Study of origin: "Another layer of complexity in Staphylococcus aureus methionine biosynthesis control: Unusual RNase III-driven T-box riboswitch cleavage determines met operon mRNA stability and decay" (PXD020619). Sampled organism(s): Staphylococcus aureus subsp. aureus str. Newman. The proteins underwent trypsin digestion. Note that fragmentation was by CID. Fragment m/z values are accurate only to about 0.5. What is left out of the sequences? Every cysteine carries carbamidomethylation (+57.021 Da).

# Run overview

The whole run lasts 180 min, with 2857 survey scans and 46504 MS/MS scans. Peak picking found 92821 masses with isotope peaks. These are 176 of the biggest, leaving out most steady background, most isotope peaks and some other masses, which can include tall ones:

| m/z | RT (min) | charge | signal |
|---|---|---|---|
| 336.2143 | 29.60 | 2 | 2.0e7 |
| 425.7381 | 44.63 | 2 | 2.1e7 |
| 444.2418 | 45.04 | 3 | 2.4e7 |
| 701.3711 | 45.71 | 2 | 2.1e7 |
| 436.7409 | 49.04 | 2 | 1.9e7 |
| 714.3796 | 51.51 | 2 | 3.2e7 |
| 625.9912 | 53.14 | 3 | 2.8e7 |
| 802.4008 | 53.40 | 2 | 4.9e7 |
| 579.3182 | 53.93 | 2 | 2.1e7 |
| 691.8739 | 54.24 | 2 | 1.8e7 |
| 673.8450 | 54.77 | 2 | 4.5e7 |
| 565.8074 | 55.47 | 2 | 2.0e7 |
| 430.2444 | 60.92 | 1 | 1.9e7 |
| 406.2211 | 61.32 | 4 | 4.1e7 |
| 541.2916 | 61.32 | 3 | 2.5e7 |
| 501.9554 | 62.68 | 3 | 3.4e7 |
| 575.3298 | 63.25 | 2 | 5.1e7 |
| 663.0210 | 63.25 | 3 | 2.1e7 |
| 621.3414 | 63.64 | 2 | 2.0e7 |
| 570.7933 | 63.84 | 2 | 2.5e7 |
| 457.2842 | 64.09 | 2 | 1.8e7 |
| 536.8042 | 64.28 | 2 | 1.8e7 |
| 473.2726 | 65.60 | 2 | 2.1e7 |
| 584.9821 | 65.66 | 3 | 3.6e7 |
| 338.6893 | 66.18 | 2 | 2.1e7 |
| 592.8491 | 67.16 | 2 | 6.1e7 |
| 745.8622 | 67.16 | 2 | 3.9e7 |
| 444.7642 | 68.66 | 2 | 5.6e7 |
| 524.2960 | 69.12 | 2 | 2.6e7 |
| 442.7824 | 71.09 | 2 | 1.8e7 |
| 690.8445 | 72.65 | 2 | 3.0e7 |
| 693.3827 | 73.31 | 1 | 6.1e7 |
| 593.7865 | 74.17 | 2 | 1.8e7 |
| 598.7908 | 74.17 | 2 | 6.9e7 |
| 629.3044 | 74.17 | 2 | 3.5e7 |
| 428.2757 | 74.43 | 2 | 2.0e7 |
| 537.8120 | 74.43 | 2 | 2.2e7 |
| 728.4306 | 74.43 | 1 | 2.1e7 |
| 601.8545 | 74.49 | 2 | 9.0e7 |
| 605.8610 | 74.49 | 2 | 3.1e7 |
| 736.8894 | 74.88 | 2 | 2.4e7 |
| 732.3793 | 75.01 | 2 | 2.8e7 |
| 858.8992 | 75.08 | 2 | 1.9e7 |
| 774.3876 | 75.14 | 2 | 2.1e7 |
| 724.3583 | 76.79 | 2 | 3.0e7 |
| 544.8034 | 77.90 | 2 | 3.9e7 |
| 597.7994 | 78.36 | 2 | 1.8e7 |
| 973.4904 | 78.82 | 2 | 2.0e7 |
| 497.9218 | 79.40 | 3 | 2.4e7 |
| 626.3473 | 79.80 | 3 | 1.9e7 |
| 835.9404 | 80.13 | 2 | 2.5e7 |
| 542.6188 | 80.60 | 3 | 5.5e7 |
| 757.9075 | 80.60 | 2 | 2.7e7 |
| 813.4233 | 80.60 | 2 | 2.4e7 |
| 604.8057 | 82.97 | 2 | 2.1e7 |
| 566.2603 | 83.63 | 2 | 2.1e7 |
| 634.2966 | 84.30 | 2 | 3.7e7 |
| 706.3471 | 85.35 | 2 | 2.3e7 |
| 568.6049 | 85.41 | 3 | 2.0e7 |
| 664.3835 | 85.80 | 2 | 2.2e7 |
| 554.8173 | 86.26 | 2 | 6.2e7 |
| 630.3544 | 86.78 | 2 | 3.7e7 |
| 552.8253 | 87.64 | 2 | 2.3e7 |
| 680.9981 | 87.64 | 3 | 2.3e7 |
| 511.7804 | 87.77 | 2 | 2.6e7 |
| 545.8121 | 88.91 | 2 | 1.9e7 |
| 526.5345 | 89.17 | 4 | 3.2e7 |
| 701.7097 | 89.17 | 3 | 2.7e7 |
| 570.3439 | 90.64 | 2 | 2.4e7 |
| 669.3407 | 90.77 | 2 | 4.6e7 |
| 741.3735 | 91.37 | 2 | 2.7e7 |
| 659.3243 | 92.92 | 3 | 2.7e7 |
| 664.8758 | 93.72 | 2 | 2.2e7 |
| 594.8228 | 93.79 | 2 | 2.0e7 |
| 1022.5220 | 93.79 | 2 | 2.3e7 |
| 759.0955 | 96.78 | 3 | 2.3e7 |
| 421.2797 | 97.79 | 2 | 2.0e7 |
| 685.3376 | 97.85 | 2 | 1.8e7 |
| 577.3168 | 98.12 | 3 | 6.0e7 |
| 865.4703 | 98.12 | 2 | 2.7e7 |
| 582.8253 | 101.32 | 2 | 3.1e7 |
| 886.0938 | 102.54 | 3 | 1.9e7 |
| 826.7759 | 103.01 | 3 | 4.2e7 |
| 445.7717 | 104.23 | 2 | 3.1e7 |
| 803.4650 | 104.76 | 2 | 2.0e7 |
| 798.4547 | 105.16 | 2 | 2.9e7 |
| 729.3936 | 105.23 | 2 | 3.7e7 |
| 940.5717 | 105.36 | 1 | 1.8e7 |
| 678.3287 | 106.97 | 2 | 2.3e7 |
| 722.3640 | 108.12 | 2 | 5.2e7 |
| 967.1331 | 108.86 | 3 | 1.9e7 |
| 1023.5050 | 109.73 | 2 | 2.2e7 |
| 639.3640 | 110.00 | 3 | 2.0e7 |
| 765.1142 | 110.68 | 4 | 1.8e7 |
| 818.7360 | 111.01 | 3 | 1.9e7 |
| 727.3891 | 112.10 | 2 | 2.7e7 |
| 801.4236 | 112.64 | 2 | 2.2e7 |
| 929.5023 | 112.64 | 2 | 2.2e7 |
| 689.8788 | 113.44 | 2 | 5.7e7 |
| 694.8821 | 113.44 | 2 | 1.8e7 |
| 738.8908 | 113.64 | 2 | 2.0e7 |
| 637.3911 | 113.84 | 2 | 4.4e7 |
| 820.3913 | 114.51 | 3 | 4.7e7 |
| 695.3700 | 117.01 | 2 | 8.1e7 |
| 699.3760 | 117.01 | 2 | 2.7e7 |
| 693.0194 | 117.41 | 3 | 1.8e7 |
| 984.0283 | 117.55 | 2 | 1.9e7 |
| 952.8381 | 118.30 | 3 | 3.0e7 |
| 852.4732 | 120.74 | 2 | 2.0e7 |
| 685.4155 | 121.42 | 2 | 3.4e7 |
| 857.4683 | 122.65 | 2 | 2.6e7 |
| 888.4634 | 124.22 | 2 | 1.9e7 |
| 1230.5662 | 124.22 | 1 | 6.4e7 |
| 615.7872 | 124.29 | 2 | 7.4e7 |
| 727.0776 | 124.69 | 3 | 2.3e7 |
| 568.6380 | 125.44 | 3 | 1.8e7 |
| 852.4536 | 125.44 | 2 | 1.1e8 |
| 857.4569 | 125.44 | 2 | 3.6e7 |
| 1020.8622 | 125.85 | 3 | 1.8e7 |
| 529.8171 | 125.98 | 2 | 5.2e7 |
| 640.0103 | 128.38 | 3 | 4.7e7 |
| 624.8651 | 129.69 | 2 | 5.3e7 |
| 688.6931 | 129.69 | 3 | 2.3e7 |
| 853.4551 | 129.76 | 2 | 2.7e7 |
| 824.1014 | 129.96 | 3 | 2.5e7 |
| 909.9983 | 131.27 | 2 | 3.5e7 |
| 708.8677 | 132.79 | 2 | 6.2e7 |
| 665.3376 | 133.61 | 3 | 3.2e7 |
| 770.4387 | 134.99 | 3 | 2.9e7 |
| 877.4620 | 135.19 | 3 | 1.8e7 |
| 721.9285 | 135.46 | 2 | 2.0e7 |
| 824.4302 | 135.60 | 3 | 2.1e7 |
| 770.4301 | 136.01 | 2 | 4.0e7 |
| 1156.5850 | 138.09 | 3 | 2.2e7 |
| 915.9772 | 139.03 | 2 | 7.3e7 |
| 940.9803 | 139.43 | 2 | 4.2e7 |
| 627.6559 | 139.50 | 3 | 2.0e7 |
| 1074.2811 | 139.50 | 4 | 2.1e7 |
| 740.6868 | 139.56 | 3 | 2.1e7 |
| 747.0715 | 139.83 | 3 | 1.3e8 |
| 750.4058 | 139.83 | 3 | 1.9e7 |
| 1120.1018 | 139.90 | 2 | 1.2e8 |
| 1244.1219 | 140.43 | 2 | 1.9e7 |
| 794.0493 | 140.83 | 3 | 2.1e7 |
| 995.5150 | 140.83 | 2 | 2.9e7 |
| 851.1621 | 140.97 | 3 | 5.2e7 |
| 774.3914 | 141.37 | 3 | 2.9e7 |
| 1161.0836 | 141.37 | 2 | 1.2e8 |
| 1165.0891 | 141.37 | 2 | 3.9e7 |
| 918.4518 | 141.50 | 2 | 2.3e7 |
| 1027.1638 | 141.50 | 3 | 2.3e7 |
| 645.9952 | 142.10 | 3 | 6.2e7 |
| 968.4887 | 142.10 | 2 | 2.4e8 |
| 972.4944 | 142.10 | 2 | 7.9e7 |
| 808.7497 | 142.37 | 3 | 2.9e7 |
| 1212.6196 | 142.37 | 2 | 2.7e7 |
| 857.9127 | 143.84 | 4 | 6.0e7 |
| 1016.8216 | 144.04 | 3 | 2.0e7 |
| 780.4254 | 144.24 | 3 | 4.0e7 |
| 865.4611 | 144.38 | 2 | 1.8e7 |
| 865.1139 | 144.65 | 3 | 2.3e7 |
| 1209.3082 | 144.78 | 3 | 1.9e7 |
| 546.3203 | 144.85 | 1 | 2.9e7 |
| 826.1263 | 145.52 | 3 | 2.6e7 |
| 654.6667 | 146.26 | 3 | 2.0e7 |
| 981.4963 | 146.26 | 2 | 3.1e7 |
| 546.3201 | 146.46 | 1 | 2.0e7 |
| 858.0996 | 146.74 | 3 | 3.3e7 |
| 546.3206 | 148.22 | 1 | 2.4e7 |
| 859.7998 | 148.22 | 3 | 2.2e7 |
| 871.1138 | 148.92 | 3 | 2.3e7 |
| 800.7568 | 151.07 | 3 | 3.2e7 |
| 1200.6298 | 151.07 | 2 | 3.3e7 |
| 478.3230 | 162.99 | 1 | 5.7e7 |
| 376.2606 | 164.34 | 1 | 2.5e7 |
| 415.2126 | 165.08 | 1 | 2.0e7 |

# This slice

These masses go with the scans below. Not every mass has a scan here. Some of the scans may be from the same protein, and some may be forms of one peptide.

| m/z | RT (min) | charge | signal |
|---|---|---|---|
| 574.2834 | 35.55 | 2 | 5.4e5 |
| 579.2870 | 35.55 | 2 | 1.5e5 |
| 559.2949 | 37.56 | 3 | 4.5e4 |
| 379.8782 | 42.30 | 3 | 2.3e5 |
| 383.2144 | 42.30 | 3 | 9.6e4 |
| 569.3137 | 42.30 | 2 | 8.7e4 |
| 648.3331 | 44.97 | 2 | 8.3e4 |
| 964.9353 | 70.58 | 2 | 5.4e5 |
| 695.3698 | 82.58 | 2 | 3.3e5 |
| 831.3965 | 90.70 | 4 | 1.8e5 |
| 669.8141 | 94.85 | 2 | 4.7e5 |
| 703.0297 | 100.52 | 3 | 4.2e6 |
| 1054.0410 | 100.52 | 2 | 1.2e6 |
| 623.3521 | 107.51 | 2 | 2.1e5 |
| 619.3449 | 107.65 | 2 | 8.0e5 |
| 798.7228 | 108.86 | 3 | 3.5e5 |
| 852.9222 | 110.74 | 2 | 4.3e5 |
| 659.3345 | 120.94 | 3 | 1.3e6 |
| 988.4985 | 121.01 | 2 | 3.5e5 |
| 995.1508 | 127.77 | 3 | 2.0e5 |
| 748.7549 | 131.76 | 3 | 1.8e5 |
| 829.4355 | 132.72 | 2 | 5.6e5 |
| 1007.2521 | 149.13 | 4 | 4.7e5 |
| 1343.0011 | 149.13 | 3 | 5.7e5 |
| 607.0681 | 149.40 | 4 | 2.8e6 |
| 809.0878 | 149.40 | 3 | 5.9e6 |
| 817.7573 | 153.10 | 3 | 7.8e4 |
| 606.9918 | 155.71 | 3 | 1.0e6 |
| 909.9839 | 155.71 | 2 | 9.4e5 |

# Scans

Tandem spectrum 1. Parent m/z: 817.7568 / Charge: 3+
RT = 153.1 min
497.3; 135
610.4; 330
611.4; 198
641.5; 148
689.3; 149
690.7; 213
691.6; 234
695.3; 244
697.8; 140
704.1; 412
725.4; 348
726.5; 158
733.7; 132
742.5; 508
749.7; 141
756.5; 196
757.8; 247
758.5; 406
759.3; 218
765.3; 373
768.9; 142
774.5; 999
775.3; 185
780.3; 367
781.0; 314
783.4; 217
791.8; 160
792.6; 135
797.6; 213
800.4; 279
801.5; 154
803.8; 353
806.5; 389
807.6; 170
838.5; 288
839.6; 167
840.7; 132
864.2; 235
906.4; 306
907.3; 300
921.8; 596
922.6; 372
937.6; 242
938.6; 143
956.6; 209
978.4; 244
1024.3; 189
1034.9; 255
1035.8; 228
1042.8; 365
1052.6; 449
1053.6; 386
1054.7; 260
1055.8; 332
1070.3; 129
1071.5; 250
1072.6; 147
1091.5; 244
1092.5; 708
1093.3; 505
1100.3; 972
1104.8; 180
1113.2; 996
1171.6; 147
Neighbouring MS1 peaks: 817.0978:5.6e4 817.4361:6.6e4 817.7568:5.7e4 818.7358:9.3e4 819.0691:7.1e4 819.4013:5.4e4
Annotation: 1092.5 [b20^2+]; 921.8 [b17^2+]; 1052.6 [y9]; 725.4 [y6]; 610.4 [y5]; 906.4 [y16^2+]; 838.5 [y7]; 1034.9 [b19^2+]; 1071.5 [b10]; 757.8 [b14^2+]; 695.3 [y19^3+]; 937.6 [y8]; 864.2 [b16^2+]; 956.6 [b9]; 756.5 [b7]; 839.6 [y7 M+1]; 726.5 [y6 M+1]; 641.5 [y11^2+ or b6]; 1072.6 [b10 M+1]; 938.6 [y8 M+1]; 497.3 [y4]
Call: [Delta:H(2)C(2)]-NIDGSKDISDVTKDVIDILDHL
Confidence: medium, 70%
Source protein: Adenylate kinase (adk, P65201), if the peptide is right

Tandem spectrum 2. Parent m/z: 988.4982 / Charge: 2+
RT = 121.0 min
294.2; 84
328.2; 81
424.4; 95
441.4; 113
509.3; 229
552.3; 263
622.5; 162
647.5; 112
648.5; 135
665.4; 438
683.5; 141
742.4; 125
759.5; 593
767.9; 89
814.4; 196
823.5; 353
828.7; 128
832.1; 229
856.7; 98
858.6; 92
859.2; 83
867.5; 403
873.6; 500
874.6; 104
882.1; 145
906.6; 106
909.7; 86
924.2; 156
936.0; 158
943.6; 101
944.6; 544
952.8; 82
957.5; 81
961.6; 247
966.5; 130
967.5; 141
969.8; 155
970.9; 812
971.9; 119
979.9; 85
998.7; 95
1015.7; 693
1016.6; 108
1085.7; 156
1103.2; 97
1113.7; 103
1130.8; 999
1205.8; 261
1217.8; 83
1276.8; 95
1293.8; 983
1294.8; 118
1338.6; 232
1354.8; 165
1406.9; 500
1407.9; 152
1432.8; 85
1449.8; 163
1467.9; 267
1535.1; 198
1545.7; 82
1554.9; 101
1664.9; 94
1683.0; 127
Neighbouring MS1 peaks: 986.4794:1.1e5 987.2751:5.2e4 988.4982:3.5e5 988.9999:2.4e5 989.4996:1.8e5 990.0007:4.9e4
Annotation: 1130.8 [y10]; 1293.8 [y11]; 1015.7 [y9]; 759.5 [y6]; 944.6 [y8]; 873.6 [y7]; 1406.9 [y12]; 665.4 [b6-18]; 867.5 [y15^2+]; 1467.9 [b13]; 552.3 [b5-18]; 961.6 [b8]; 832.1 [y14^2+]; 509.3 [y4]; 1535.1 [y13]; 1354.8 [b12]; 1449.8 [b13-18]; 622.5 [y5]; 1085.7 [b10-18]; 924.2 [y16^2+]; 1407.9 [y12 M+1]; 683.5 [b6]; 828.7 [b7-18]; 1683.0 [b15]; 1294.8 [y11 M+1]; 647.5 [y11^2+]; 1016.6 [y9 M+1]; 874.6 [y7 M+1]; 1113.7 [y10-17]; 1554.9 [b14]; 943.6 [b8-18]; 856.7 [y7-17]; 424.4 [b4-18]; 998.7 [y9-17]; 1664.9 [b15-18]; 767.9 [y13^2+]; 979.9 [precursor-18^2+]; 294.2 [y2]; 1217.8 [b11]
Call: ELAQQLYDAANHLSQFK
Confidence: high, 99%
Source protein: DEAD-box ATP-dependent RNA helicase CshB (cshB, A0A0H3KGR0)

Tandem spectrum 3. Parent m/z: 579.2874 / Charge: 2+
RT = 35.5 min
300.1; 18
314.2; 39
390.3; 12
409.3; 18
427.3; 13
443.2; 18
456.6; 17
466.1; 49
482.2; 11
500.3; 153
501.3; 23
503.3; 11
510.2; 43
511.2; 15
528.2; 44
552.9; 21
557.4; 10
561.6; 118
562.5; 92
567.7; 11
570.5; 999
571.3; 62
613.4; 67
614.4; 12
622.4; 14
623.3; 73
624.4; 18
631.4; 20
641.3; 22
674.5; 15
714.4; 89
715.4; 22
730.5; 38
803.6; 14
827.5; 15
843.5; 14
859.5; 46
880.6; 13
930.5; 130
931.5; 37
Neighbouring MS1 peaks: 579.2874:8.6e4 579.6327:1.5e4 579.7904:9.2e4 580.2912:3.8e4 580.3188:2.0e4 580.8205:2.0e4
Annotation: 570.5 [precursor-18^2+]; 500.3 [y4]; 930.5 [y8]; 714.4 [y6]; 613.4 [y5]; 528.2 [b5-17]; 314.2 [y2]; 931.5 [y8 M+1]; 501.3 [y4 M+1]; 715.4 [b7]; 641.3 [b6-17]; 614.4 [y5 M+1]
Call: QVSETLGEER[Label:13C(6)15N(4)]
Confidence: high, 99%
Source protein: Adenylosuccinate lyase (purB, Q99SX9)

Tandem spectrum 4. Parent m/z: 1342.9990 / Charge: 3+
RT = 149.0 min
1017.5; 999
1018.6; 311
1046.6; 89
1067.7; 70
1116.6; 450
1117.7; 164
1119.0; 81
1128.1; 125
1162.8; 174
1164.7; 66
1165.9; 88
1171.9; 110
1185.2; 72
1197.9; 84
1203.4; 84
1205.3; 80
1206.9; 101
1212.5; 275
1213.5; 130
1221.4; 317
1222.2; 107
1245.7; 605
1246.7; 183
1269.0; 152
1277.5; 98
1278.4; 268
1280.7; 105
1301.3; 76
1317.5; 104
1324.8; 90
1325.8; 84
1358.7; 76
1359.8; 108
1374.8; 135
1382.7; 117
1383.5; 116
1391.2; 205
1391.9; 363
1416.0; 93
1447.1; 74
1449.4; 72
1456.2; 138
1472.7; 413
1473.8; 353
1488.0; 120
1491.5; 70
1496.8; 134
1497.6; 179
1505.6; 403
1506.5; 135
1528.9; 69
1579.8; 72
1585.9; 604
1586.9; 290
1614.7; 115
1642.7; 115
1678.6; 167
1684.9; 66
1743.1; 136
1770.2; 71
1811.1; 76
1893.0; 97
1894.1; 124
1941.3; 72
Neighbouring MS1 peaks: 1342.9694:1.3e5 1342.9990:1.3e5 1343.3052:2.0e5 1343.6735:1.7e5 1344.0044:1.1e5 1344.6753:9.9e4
Annotation: 1017.5 [y8]; 1245.7 [y10]; 1585.9 [y13]; 1116.6 [y9]; 1472.7 [y12]; 1505.6 [b27^2+]; 1391.9 [b25^2+]; 1473.8 [y12 M+1]; 1221.4 [b22^2+]; 1018.6 [y8 M+1]; 1586.9 [y13 M+1]; 1278.4 [b23^2+]; 1246.7 [y10 M+1]; 1678.6 [y29^2+]; 1117.7 [y9 M+1]; 1456.2 [b26^2+]; 1743.1 [y30^2+]; 1496.8 [b27-18^2+]; 1416.0 [y24^2+]; 1358.7 [y11]; 1684.9 [y14]
Call: TIEQAEALNNIMSELDRN[Deamidated]IDAVINIEVPEEELMNR
Confidence: very low, 30%
Next best: TIEQAEALN[Deamidated]NIMSELDRNIDAVINIEVPEEELMNR (very low, 15%); TIEQAEALNNIMSELDRNIDAVINIEVPEEELMNR at M+1 (very low, 15%); TIEQAEALNNIMSELDRNIDAVIN[Deamidated]IEVPEEELMNR (very low, 10%)
Source protein: Adenylate kinase (adk, P65201), if the peptide is right

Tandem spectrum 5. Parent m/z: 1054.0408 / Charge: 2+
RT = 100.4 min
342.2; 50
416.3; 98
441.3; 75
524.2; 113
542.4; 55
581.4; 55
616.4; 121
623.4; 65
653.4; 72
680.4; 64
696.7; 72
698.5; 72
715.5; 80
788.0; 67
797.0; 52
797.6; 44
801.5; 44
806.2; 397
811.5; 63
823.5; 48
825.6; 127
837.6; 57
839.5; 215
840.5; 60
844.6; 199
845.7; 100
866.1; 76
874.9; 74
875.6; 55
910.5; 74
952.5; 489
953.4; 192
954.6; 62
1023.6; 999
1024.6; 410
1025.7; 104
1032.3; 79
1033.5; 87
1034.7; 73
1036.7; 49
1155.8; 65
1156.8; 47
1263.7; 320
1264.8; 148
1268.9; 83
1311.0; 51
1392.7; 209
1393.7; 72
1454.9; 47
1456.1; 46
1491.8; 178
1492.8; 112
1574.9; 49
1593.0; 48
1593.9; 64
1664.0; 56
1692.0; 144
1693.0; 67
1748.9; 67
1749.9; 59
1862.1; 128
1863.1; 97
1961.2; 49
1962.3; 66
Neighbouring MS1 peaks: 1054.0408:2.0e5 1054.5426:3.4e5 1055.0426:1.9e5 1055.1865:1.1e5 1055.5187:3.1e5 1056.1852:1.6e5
Annotation: 1023.6 [a9]; 952.5 [b8]; 806.2 [y15^2+]; 1263.7 [b11]; 839.5 [b7]; 1392.7 [b12]; 844.6 [y8]; 953.4 [b8 M+1]; 1491.8 [b13]; 1264.8 [b11 M+1]; 1692.0 [b15]; 1862.1 [b17]; 616.4 [y6]; 1492.8 [b13 M+1]; 845.7 [y8 M+1]; 416.3 [y4]; 1863.1 [b17 M+1]; 1033.5 [b9-18]; 1268.9 [y12]; 715.5 [y7]; 1393.7 [b12 M+1]; 653.4 [b5]; 698.5 [y7-17]; 1748.9 [b16]; 1693.0 [b15 M+1]; 1962.3 [b18 M+1]; 1155.8 [y11]; 1593.9 [y15-17]; 811.5 [a7]; 840.5 [b7 M+1]; 1749.9 [b16 M+1]; 1664.0 [a15]; 1961.2 [b18]; 1574.9 [b14-18]; 1593.0 [y15-18]; 1454.9 [y14]; 1156.8 [y11 M+1]; 1456.1 [y14 M+1]
Call: SYMDRGELVPDEVTVGIVK
Confidence: high, 99%
Source protein: Adenylate kinase (adk, P65201)

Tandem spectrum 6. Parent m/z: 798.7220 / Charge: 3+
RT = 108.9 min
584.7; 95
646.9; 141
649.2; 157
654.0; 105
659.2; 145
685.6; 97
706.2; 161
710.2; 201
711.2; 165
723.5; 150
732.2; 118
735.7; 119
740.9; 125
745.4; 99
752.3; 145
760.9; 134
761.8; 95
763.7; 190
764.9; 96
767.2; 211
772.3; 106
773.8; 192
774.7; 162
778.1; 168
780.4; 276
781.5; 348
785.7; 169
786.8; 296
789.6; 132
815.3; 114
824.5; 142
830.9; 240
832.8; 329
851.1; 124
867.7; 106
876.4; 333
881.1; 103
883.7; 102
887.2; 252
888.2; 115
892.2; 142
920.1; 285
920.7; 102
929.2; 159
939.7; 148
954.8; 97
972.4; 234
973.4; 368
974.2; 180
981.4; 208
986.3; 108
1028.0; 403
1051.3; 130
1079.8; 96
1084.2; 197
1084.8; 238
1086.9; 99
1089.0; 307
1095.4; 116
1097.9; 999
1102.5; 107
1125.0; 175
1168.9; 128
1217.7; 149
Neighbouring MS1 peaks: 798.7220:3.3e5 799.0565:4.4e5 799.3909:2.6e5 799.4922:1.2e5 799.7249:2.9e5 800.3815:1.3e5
Annotation: 1097.9 [y18^2+]; 972.4 [y16^2+]; 767.2 [y6]; 929.2 [b16^2+]; 824.5 [y7]; 646.9 [b11^2+]; 1051.3 [b18^2+]; 851.1 [y14^2+]; 1102.5 [y9]
Call: SISYNEIEKIDYDGQTIMFK
Confidence: high, 99%
Source protein: YokE-like PH domain-containing protein (NWMN_2196, A0A0H3KIA8)

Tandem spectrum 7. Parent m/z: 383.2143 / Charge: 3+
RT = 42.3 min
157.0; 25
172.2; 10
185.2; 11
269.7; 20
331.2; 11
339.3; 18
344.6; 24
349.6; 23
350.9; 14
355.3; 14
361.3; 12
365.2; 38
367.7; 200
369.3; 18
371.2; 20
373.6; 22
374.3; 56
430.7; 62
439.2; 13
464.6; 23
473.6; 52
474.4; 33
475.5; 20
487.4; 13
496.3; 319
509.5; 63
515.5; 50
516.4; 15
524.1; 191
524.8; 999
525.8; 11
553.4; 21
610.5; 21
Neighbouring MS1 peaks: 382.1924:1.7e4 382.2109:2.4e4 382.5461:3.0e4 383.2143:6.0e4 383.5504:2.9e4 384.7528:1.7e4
Annotation: 524.8 [y10^2+]; 496.3 [y4]; 430.7 [y8^2+]; 157.0 [b2]; 553.4 [y5]; 610.5 [y6]
Call: VGMIHGGLTPR[Label:13C(6)15N(4)]
Confidence: high, 99%
Source protein: DEAD-box ATP-dependent RNA helicase CshB (cshB, A0A0H3KGR0)

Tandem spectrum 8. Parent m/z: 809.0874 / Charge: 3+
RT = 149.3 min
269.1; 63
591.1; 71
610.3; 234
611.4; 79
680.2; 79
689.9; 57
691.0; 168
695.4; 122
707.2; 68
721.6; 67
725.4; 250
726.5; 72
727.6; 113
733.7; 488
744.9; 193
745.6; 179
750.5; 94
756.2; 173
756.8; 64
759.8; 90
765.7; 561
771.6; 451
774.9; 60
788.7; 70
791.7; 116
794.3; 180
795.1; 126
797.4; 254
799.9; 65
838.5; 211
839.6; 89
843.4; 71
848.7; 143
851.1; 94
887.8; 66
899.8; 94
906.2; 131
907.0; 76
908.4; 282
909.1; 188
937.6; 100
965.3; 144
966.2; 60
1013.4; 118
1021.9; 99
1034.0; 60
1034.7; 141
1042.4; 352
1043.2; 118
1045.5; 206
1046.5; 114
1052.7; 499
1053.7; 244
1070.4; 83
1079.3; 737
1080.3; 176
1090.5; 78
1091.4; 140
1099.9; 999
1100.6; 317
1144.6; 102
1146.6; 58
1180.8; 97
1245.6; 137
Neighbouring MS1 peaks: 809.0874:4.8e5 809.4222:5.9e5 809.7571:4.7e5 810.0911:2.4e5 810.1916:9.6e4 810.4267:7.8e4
Annotation: 1099.9 [y20^2+]; 1079.3 [b20^2+]; 765.7 [b21^3+]; 1052.7 [y9]; 733.7 [y20^3+]; 1042.4 [y19^2+]; 908.4 [b17^2+]; 725.4 [y6]; 1053.7 [y9 M+1]; 610.3 [y5]; 838.5 [y7]; 1045.5 [b10]; 744.9 [b14^2+]; 794.3 [b15^2+]; 691.0 [y12^2+]; 965.3 [b18^2+]; 848.7 [y15^2+]; 1245.6 [b12]; 906.2 [y16^2+]; 695.4 [y19^3+]; 1046.5 [b10 M+1]; 1144.6 [b11]; 937.6 [y8]; 1021.9 [b19^2+]; 851.1 [b16^2+]; 839.6 [y7 M+1]; 611.4 [y5 M+1]; 1090.5 [y20-18^2+]; 726.5 [y6 M+1]; 843.4 [b8]; 591.1 [y10^2+]; 269.1 [y2]
Call: NIDGSKDISDVTKDVIDILDHL
Confidence: high, 99%
Source protein: Adenylate kinase (adk, P65201)

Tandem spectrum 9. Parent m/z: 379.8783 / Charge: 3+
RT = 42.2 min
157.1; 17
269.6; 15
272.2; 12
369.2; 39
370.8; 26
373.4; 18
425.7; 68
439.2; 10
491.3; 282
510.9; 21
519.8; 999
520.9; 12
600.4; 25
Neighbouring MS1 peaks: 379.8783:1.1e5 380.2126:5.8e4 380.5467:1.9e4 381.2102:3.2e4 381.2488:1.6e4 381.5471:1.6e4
Relative to scan 7, this peptide measures about 10.01 Da lighter. Moved by the same mass, divided by the ion's charge: that scan's y6 to 600.4, y8^2+ to 425.7, y10^2+ to 519.8.
Annotation: 519.8 [y10^2+]; 491.3 [y9^2+]; 425.7 [y8^2+]; 369.2 [y7^2+]; 600.4 [y6]; 510.9 [y10-18^2+]
Call: VGMIHGGLTPR
Confidence: high, 99%
Source protein: DEAD-box ATP-dependent RNA helicase CshB (cshB, A0A0H3KGR0)

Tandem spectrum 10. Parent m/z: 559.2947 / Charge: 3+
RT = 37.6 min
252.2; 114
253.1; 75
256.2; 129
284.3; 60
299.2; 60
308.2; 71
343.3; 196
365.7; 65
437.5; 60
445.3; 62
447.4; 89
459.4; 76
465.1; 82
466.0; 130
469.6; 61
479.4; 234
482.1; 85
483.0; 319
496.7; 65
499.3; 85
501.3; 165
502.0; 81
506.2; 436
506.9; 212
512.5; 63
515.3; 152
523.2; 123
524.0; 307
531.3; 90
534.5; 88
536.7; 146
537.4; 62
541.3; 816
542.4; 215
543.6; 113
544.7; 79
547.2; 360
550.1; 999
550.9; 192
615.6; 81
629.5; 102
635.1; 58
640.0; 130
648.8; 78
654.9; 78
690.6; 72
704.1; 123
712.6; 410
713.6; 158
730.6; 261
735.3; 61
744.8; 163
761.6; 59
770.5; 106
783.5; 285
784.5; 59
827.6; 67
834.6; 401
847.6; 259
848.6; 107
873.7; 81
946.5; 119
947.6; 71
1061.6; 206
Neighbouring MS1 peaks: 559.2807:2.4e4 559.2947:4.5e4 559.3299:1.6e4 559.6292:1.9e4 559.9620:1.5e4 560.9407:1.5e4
Annotation: 712.6 [b6 or y6-18]; 547.2 [y9^2+]; 483.0 [y8^2+]; 783.5 [b7]; 730.6 [y6]; 479.4 [y4]; 1061.6 [b9]; 744.8 [y12^2+]; 640.0 [b11-18^2+]; 704.1 [b12-18^2+]; 946.5 [b8]; 252.2 [y2]; 531.3 [b9^2+]; 447.4 [y7^2+]; 615.6 [y5]; 308.2 [y5^2+]; 784.5 [b7 M+1]; 761.6 [b13^2+]
Call: GMVR[Label:13C(6)15N(4)]EEAYDK[Label:13C(6)15N(2)]VQPK[Label:13C(6)15N(2)]
Confidence: high, 99%
Source protein: Adenylosuccinate lyase (purB, Q99SX9)

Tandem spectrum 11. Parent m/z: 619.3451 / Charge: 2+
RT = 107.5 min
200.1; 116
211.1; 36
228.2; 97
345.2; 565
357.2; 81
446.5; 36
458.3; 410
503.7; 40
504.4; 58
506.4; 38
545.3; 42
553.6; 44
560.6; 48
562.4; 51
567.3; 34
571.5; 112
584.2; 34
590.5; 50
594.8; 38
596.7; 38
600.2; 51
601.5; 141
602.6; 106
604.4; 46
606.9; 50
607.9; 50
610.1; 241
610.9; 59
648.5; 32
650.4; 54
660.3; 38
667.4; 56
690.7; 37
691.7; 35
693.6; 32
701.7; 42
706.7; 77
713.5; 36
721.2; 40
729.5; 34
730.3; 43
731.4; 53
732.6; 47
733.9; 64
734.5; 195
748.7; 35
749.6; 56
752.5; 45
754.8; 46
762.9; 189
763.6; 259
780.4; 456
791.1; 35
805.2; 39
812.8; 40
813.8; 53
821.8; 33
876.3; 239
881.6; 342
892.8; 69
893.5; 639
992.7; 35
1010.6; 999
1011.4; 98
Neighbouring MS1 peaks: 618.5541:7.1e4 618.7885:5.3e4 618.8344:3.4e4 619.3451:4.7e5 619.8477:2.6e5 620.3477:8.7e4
Annotation: 1010.6 [y8]; 893.5 [b7]; 345.2 [y3]; 780.4 [b6]; 458.3 [y4]; 881.6 [y7]; 734.5 [y6]; 200.1 [a2]; 571.5 [y5]; 1011.4 [y8 M+1]; 228.2 [b2]; 357.2 [b3]; 504.4 [b4]; 667.4 [b5]; 562.4 [y9^2+]; 752.5 [a6]; 211.1 [b2-17]; 992.7 [y8-18]
Call: NIEFYLIPTK
Confidence: high, 99%
Source protein: DEAD-box ATP-dependent RNA helicase CshB (cshB, A0A0H3KGR0)

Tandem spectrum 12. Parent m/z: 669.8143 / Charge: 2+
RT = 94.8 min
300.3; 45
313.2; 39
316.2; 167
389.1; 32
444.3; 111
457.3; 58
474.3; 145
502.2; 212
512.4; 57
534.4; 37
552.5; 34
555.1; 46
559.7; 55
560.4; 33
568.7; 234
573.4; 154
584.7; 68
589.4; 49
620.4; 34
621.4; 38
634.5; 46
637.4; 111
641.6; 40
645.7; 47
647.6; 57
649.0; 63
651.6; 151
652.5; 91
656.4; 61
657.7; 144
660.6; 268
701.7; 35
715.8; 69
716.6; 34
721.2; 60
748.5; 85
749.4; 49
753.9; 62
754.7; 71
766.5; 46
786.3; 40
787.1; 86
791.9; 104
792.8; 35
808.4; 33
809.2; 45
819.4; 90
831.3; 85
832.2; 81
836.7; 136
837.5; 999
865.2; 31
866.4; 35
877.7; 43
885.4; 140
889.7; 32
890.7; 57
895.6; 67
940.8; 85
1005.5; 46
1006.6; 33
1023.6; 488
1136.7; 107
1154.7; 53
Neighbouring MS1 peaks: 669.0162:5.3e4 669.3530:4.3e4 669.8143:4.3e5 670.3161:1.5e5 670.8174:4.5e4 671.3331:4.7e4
Annotation: 837.5 [y6]; 1023.6 [y7]; 660.6 [precursor-18^2+]; 502.2 [b4]; 316.2 [b3]; 573.4 [y4]; 474.3 [a4]; 637.4 [a5]; 444.3 [y3]; 1136.7 [y8]; 819.4 [y6-18]; 748.5 [b6-18]; 895.6 [b7]; 656.4 [y5-18]; 512.4 [y7^2+]; 1154.7 [b9]; 749.4 [b6-18 M+1]; 766.5 [b6]; 1005.5 [y7-18]; 313.2 [y2]
Call: MALWYTEMQR[Label:13C(6)15N(4)]
Confidence: high, 99%
Source protein: Adenylosuccinate lyase (purB, Q99SX9)

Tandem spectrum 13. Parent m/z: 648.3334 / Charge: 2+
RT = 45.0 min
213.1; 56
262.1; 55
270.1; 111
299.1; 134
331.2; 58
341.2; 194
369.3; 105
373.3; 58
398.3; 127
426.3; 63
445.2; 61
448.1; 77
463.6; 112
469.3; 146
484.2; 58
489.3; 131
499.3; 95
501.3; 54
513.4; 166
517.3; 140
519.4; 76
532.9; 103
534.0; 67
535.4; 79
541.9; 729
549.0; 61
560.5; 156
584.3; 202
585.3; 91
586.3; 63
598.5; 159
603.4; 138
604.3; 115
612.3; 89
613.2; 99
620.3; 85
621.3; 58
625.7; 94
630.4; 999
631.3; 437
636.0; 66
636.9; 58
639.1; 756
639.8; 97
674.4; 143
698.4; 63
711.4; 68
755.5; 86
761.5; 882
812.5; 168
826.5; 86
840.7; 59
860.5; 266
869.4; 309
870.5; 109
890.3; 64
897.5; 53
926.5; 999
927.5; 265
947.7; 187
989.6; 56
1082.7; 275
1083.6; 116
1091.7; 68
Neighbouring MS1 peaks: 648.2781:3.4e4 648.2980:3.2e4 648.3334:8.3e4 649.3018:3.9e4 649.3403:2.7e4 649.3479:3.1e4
Annotation: 761.5 [y7]; 639.1 [precursor-18^2+]; 860.5 [y8]; 947.7 [y9]; 560.5 [y5]; 674.4 [y6]; 517.3 [b6-18]; 489.3 [y4]; 535.4 [b6]; 1091.7 [y11]; 331.2 [b4-18]; 262.1 [b3]
Call: FGGSSVSNATQIK
Confidence: high, 99%
Source protein: Aspartokinase (thrA, A0A0H3KCK0)

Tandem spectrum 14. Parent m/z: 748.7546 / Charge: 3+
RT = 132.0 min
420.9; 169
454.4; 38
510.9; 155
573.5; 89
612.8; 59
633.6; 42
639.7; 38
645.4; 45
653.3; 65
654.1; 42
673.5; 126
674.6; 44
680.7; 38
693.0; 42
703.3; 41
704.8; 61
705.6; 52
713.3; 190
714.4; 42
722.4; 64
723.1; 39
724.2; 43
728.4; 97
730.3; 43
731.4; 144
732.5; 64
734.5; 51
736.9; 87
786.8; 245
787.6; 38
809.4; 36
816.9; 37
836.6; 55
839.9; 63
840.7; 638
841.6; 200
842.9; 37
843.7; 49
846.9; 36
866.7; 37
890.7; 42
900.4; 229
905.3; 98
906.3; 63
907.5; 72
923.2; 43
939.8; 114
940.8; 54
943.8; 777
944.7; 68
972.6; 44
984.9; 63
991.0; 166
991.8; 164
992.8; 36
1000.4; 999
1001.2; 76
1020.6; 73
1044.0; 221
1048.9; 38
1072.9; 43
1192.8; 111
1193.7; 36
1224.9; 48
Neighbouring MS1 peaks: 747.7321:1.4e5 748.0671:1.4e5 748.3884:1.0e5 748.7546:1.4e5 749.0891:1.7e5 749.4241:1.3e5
Annotation: no assignments
Call: no peptide assigned

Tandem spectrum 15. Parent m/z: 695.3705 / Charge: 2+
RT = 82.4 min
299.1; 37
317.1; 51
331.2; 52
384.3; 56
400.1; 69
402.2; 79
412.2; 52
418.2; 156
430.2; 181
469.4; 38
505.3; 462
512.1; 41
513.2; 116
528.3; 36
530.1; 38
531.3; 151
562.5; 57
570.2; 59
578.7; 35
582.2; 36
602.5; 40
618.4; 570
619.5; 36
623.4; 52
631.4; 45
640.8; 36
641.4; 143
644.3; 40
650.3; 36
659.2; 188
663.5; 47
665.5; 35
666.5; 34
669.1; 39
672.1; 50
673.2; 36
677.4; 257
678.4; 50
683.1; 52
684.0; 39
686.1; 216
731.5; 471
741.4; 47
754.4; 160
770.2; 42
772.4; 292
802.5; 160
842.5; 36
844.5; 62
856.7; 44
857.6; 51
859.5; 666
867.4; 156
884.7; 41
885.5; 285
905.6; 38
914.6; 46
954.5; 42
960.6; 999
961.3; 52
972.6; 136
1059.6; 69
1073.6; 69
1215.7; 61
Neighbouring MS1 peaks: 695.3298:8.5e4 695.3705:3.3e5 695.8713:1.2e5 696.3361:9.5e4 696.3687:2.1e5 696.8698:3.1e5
Annotation: 960.6 [y10]; 859.5 [y9]; 618.4 [y6]; 731.5 [y7]; 505.3 [y5]; 772.4 [b9]; 885.5 [b10]; 659.2 [b8]; 430.2 [b5]; 802.5 [y8]; 754.4 [b9-18]; 867.4 [b10-18]; 418.2 [y4]; 531.3 [b6]; 641.4 [b8-18]; 972.6 [b11]; 513.2 [b6-18]; 402.2 [a5]; 1059.6 [b12]; 1073.6 [y11]; 1215.7 [b14]; 570.2 [b7-18]; 331.2 [y3]; 412.2 [b5-18]; 317.1 [b4]; 954.5 [b11-18]; 299.1 [b4-18]; 842.5 [y9-17]; 619.5 [y6 M+1]
Call: GGSDITGAIISSGVR
Confidence: high, 99%
Source protein: Aspartokinase (thrA, A0A0H3KCK0)

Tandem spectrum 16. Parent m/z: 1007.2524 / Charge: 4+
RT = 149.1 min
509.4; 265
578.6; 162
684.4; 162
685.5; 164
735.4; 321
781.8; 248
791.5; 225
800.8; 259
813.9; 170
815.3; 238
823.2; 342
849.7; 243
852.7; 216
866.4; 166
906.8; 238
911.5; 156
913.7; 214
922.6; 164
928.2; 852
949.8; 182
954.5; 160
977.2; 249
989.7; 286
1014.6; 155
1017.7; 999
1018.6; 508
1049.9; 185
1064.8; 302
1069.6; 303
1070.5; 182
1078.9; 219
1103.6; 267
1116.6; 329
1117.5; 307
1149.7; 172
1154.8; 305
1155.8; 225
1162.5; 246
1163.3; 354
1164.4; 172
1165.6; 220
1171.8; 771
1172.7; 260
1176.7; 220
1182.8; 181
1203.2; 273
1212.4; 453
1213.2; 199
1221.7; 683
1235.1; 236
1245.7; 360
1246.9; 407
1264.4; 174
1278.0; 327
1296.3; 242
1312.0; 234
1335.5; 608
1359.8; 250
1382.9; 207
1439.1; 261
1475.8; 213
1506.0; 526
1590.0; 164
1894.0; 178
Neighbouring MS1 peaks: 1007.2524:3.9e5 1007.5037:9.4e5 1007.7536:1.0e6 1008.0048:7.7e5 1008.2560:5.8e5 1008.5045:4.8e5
Annotation: 1017.7 [y8]; 1171.8 [b21^2+]; 1018.6 [y8 M+1]; 1212.4 [b22-18^2+]; 1245.7 [y10]; 1116.6 [y9]; 1278.0 [b23^2+]; 1069.6 [b19-18^2+]; 509.4 [y8^2+]; 791.5 [y6]; 1078.9 [b19^2+]; 1049.9 [y18^2+]
Call: TIEQAEALNNIMSELDRNIDAVINIEVPEEELMNR
Confidence: low, 60%
Source protein: Adenylate kinase (adk, P65201), if the peptide is right

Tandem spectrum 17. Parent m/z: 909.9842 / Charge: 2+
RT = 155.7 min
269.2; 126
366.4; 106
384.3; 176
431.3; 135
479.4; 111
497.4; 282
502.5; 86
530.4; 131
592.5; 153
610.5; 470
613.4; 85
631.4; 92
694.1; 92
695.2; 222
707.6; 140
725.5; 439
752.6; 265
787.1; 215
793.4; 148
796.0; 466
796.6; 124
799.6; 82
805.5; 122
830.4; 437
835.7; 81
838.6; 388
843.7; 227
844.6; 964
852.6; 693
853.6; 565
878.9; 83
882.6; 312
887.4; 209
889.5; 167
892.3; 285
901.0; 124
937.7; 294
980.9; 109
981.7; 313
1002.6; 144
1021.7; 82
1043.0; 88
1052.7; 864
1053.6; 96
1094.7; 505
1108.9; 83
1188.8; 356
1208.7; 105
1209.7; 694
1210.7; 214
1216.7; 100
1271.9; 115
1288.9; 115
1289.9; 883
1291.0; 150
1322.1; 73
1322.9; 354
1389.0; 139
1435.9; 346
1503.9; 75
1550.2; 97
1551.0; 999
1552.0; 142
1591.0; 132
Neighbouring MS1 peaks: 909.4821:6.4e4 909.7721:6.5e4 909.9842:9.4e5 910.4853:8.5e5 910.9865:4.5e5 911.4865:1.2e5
Compared with scan 8, this peptide measures about 606.29 Da lighter. Shared peaks include scan 8's y2, y5, y6, y7, y8 and y9.
Annotation: 1551.0 [b14]; 844.6 [b15^2+]; 1289.9 [y11]; 1052.7 [y9]; 1209.7 [b11]; 852.6 [y15^2+]; 1094.7 [b10]; 610.5 [y5]; 796.0 [y14^2+]; 725.5 [y6]; 838.6 [y7]; 1188.8 [y10]; 1322.9 [b12]; 1435.9 [b13]; 981.7 [b9]; 882.6 [b8]; 937.7 [y8]; 497.4 [y4]; 752.6 [y13^2+]; 695.2 [y12^2+]; 787.1 [y14-18^2+]; 1210.7 [b11 M+1]; 384.3 [y3]; 592.5 [y5-18]; 1291.0 [y11 M+1]; 1552.0 [b14 M+1]; 1389.0 [y12]; 431.3 [b4]; 1591.0 [y14]; 530.4 [b5]; 269.2 [y2]; 901.0 [precursor-18^2+]; 479.4 [y4-18]; 366.4 [y3-18]; 1053.6 [y9 M+1]; 631.4 [b6]; 502.5 [a5]; 613.4 [b6-18]; 1503.9 [y13]
Call: DISDVTK[Label:13C(6)15N(2)]DVIDILDHL
Confidence: high, 99%
Source protein: Adenylate kinase (adk, P65201)

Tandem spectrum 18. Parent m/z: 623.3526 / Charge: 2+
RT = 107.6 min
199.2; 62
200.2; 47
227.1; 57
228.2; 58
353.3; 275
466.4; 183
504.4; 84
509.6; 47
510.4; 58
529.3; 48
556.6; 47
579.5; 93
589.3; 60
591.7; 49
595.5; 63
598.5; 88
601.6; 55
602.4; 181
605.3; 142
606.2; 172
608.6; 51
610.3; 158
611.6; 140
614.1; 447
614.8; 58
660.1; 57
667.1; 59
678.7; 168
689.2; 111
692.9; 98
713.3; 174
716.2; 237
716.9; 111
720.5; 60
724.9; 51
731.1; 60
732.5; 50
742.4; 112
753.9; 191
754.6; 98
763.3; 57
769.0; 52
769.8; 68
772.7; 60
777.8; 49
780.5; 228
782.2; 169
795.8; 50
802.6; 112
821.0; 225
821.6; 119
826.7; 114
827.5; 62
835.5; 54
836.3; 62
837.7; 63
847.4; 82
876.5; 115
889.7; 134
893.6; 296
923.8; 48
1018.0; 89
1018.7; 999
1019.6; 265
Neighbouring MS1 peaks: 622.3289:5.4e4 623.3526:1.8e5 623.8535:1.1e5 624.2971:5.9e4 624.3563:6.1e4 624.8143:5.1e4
Compared with scan 11, this peptide measures about 8.02 Da heavier. The peaks in common include that scan's b2, b4, b6 and b7. Moved by the same mass: scan 11's y3 to 353.3, y4 to 466.4, y5 to 579.5, y6 to 742.4, y7 to 889.7.
Annotation: 1018.7 [y8]; 614.1 [precursor-18^2+]; 893.6 [b7]; 353.3 [y3]; 1019.6 [y8 M+1]; 780.5 [b6]; 466.4 [y4]; 889.7 [y7]; 876.5 [b7-17]; 742.4 [y6]; 579.5 [y5]; 504.4 [b4]; 228.2 [b2]
Call: NIEFYLIPTK[Label:13C(6)15N(2)]
Confidence: high, 99%
Source protein: DEAD-box ATP-dependent RNA helicase CshB (cshB, A0A0H3KGR0)

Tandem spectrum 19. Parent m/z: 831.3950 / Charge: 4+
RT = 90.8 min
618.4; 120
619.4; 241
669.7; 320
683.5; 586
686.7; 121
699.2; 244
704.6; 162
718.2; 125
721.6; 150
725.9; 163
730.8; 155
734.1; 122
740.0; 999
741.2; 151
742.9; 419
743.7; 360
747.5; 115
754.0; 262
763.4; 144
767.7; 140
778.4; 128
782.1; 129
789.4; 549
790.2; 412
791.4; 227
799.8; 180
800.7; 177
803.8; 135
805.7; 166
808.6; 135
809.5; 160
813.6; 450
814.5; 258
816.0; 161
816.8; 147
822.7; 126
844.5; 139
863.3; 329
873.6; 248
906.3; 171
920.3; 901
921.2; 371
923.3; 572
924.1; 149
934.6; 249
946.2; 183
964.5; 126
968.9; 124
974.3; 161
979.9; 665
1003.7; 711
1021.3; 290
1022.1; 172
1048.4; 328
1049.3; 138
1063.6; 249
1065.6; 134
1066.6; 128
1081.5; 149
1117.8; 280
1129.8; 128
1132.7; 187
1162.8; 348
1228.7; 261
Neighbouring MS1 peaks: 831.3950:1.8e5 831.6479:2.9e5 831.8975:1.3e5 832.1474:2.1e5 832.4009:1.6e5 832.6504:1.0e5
Annotation: 740.0 [b12^2+]; 920.3 [b15^2+]; 979.9 [y18^2+]; 683.5 [b11^2+]; 923.3 [y17^2+]; 742.9 [y14^2+]; 1162.8 [y11]; 863.3 [b14^2+]; 1048.4 [y19^2+]; 1228.7 [b10]; 934.6 [y9]; 1063.6 [y10]; 873.6 [y16^2+]; 1065.6 [b9]; 1129.8 [y20^2+]; 964.5 [b8]; 618.4 [a5]
Call: RICESCGTTYHLVFNPPKVEGICDIDGGK
Confidence: high, 99%
Source protein: Adenylate kinase (adk, P65201)

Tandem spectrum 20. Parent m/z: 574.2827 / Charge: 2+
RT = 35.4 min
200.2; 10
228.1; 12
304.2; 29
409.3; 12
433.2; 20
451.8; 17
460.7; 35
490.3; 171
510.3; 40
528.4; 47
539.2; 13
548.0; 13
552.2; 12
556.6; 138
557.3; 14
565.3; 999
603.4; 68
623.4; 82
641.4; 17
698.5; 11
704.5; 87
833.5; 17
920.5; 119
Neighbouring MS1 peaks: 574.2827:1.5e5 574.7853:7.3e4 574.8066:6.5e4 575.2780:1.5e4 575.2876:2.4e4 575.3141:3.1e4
Compared with scan 3, this peptide measures about 10.01 Da lighter. Shifted by that mass: scan 3's y2 to 304.2, y4 to 490.3, y5 to 603.4, y6 to 704.5, y8 to 920.5.
Annotation: 565.3 [precursor-18^2+]; 490.3 [y4]; 920.5 [y8]; 704.5 [y6]; 603.4 [y5]; 528.4 [b5-17]; 510.3 [y9^2+]; 460.7 [y8^2+]; 304.2 [y2]; 433.2 [y3]; 641.4 [b6-17]; 200.2 [a2]
Call: QVSETLGEER
Confidence: high, 99%
Source protein: Adenylosuccinate lyase (purB, Q99SX9)

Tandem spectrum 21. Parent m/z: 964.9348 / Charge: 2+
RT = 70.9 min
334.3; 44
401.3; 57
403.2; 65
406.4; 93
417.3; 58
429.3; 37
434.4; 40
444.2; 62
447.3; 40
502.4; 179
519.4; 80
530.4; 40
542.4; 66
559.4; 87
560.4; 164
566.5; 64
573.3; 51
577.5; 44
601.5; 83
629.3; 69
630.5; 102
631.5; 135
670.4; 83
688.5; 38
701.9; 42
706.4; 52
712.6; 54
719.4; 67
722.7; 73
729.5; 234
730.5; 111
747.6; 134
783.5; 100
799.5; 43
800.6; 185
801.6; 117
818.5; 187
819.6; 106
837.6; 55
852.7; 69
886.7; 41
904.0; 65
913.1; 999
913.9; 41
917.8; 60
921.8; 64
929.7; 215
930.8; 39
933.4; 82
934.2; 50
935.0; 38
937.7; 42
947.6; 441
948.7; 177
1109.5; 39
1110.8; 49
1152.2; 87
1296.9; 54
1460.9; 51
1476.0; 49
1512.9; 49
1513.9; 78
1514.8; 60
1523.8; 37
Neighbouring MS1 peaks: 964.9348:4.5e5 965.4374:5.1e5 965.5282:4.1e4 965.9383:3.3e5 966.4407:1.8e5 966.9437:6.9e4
Annotation: 417.3 [y3]
Call: YSREEMSNIWTDQNR
Confidence: low, 60%
Source protein: Adenylosuccinate lyase (purB, Q99SX9), if the peptide is right

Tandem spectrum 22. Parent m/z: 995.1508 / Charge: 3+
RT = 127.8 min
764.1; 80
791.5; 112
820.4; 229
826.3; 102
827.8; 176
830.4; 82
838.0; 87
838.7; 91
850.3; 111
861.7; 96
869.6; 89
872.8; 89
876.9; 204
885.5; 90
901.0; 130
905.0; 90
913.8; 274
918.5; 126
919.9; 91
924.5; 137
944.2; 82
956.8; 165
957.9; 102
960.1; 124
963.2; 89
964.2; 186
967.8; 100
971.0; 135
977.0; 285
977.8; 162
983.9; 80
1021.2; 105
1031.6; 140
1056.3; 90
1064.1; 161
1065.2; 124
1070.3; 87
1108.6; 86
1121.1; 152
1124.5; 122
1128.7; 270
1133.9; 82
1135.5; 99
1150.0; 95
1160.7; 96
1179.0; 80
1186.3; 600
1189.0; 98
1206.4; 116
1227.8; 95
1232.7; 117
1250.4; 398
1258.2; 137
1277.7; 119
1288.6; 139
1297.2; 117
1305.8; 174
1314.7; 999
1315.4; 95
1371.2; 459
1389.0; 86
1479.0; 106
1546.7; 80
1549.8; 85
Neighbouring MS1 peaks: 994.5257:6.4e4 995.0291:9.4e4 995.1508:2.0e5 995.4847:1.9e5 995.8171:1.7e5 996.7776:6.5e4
Annotation: 1314.7 [y22^2+]; 1186.3 [y20^2+]; 1371.2 [y23^2+]; 1250.4 [y21^2+]; 977.0 [b17^2+]; 913.8 [y15^2+]; 1128.7 [y19^2+]; 820.4 [y13^2+]; 964.2 [y16^2+]; 1064.1 [y18^2+]; 1031.6 [y8]; 918.5 [y7]; 1160.7 [y9]; 764.1 [y12^2+]
Call: ELIEQDESITSVLTK[Label:13C(6)15N(2)]EELDECFDPK[Label:13C(6)15N(2)]
Confidence: high, 99%
Source protein: Adenylosuccinate lyase (purB, Q99SX9)

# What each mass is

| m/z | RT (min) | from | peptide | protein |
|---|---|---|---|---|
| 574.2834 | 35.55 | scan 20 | QVSETLGEER | purB |
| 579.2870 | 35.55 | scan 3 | QVSETLGEER[Label:13C(6)15N(4)] | purB |
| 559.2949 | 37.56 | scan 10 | GMVR[Label:13C(6)15N(4)]EEAYDK[Label:13C(6)15N(2)]VQPK[Label:13C(6)15N(2)] | purB |
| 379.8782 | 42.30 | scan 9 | VGMIHGGLTPR | cshB |
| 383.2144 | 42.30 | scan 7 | VGMIHGGLTPR[Label:13C(6)15N(4)] | cshB |
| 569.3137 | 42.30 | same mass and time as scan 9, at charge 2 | VGMIHGGLTPR | cshB |
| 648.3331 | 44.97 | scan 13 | FGGSSVSNATQIK | thrA |
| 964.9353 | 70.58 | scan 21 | YSREEMSNIWTDQNR (uncertain) | purB, if the peptide is right |
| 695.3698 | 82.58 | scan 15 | GGSDITGAIISSGVR | thrA |
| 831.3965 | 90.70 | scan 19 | RICESCGTTYHLVFNPPKVEGICDIDGGK | adk |
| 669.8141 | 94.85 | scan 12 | MALWYTEMQR[Label:13C(6)15N(4)] | purB |
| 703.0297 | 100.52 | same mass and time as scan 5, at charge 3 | SYMDRGELVPDEVTVGIVK | adk |
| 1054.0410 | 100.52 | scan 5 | SYMDRGELVPDEVTVGIVK | adk |
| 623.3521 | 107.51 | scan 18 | NIEFYLIPTK[Label:13C(6)15N(2)] | cshB |
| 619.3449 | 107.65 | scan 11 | NIEFYLIPTK | cshB |
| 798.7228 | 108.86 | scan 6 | SISYNEIEKIDYDGQTIMFK | YokE-like PH domain-containing protein (A0A0H3KIA8) |
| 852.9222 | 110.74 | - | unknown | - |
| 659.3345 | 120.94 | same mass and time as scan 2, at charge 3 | ELAQQLYDAANHLSQFK | cshB |
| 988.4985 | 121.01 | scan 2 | ELAQQLYDAANHLSQFK | cshB |
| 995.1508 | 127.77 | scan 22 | ELIEQDESITSVLTK[Label:13C(6)15N(2)]EELDECFDPK[Label:13C(6)15N(2)] | purB |
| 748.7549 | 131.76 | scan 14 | unknown | - |
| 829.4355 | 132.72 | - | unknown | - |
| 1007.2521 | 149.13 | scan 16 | TIEQAEALNNIMSELDRNIDAVINIEVPEEELMNR (uncertain) | adk, if the peptide is right |
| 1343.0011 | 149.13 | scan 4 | TIEQAEALNNIMSELDRN[Deamidated]IDAVINIEVPEEELMNR (only a guess) | adk, if the peptide is right |
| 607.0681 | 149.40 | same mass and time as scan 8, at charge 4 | NIDGSKDISDVTKDVIDILDHL | adk |
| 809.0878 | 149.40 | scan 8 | NIDGSKDISDVTKDVIDILDHL | adk |
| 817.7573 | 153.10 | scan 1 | [Delta:H(2)C(2)]-NIDGSKDISDVTKDVIDILDHL (uncertain) | adk, if the peptide is right |
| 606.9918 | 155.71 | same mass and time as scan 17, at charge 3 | DISDVTK[Label:13C(6)15N(2)]DVIDILDHL | adk |
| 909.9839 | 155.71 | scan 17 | DISDVTK[Label:13C(6)15N(2)]DVIDILDHL | adk |

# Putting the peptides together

- Scans 2, 7, 9, 11 and 18: 3 peptides of DEAD-box ATP-dependent RNA helicase CshB (cshB, A0A0H3KGR0). These scans cover residues 83-99, 217-226 and 270-280 of its 448 residues.
- Scans 3, 10, 12, 20 and 22: 4 peptides of Adenylosuccinate lyase (purB, Q99SX9). These scans cover residues 76-85, 154-163, 365-378 and 391-415 of its 431 residues. Scan 21 may belong here too.
- Scans 5, 8, 17 and 19: 4 peptides of Adenylate kinase (adk, P65201). These scans cover residues 51-69, 128-156 and 194-215 of its 215 residues. Scans 1, 4 and 16 may belong here too.
- Scans 13 and 15: 2 peptides of Aspartokinase (thrA, A0A0H3KCK0). These scans cover residues 10-22 and 201-215 of its 464 residues.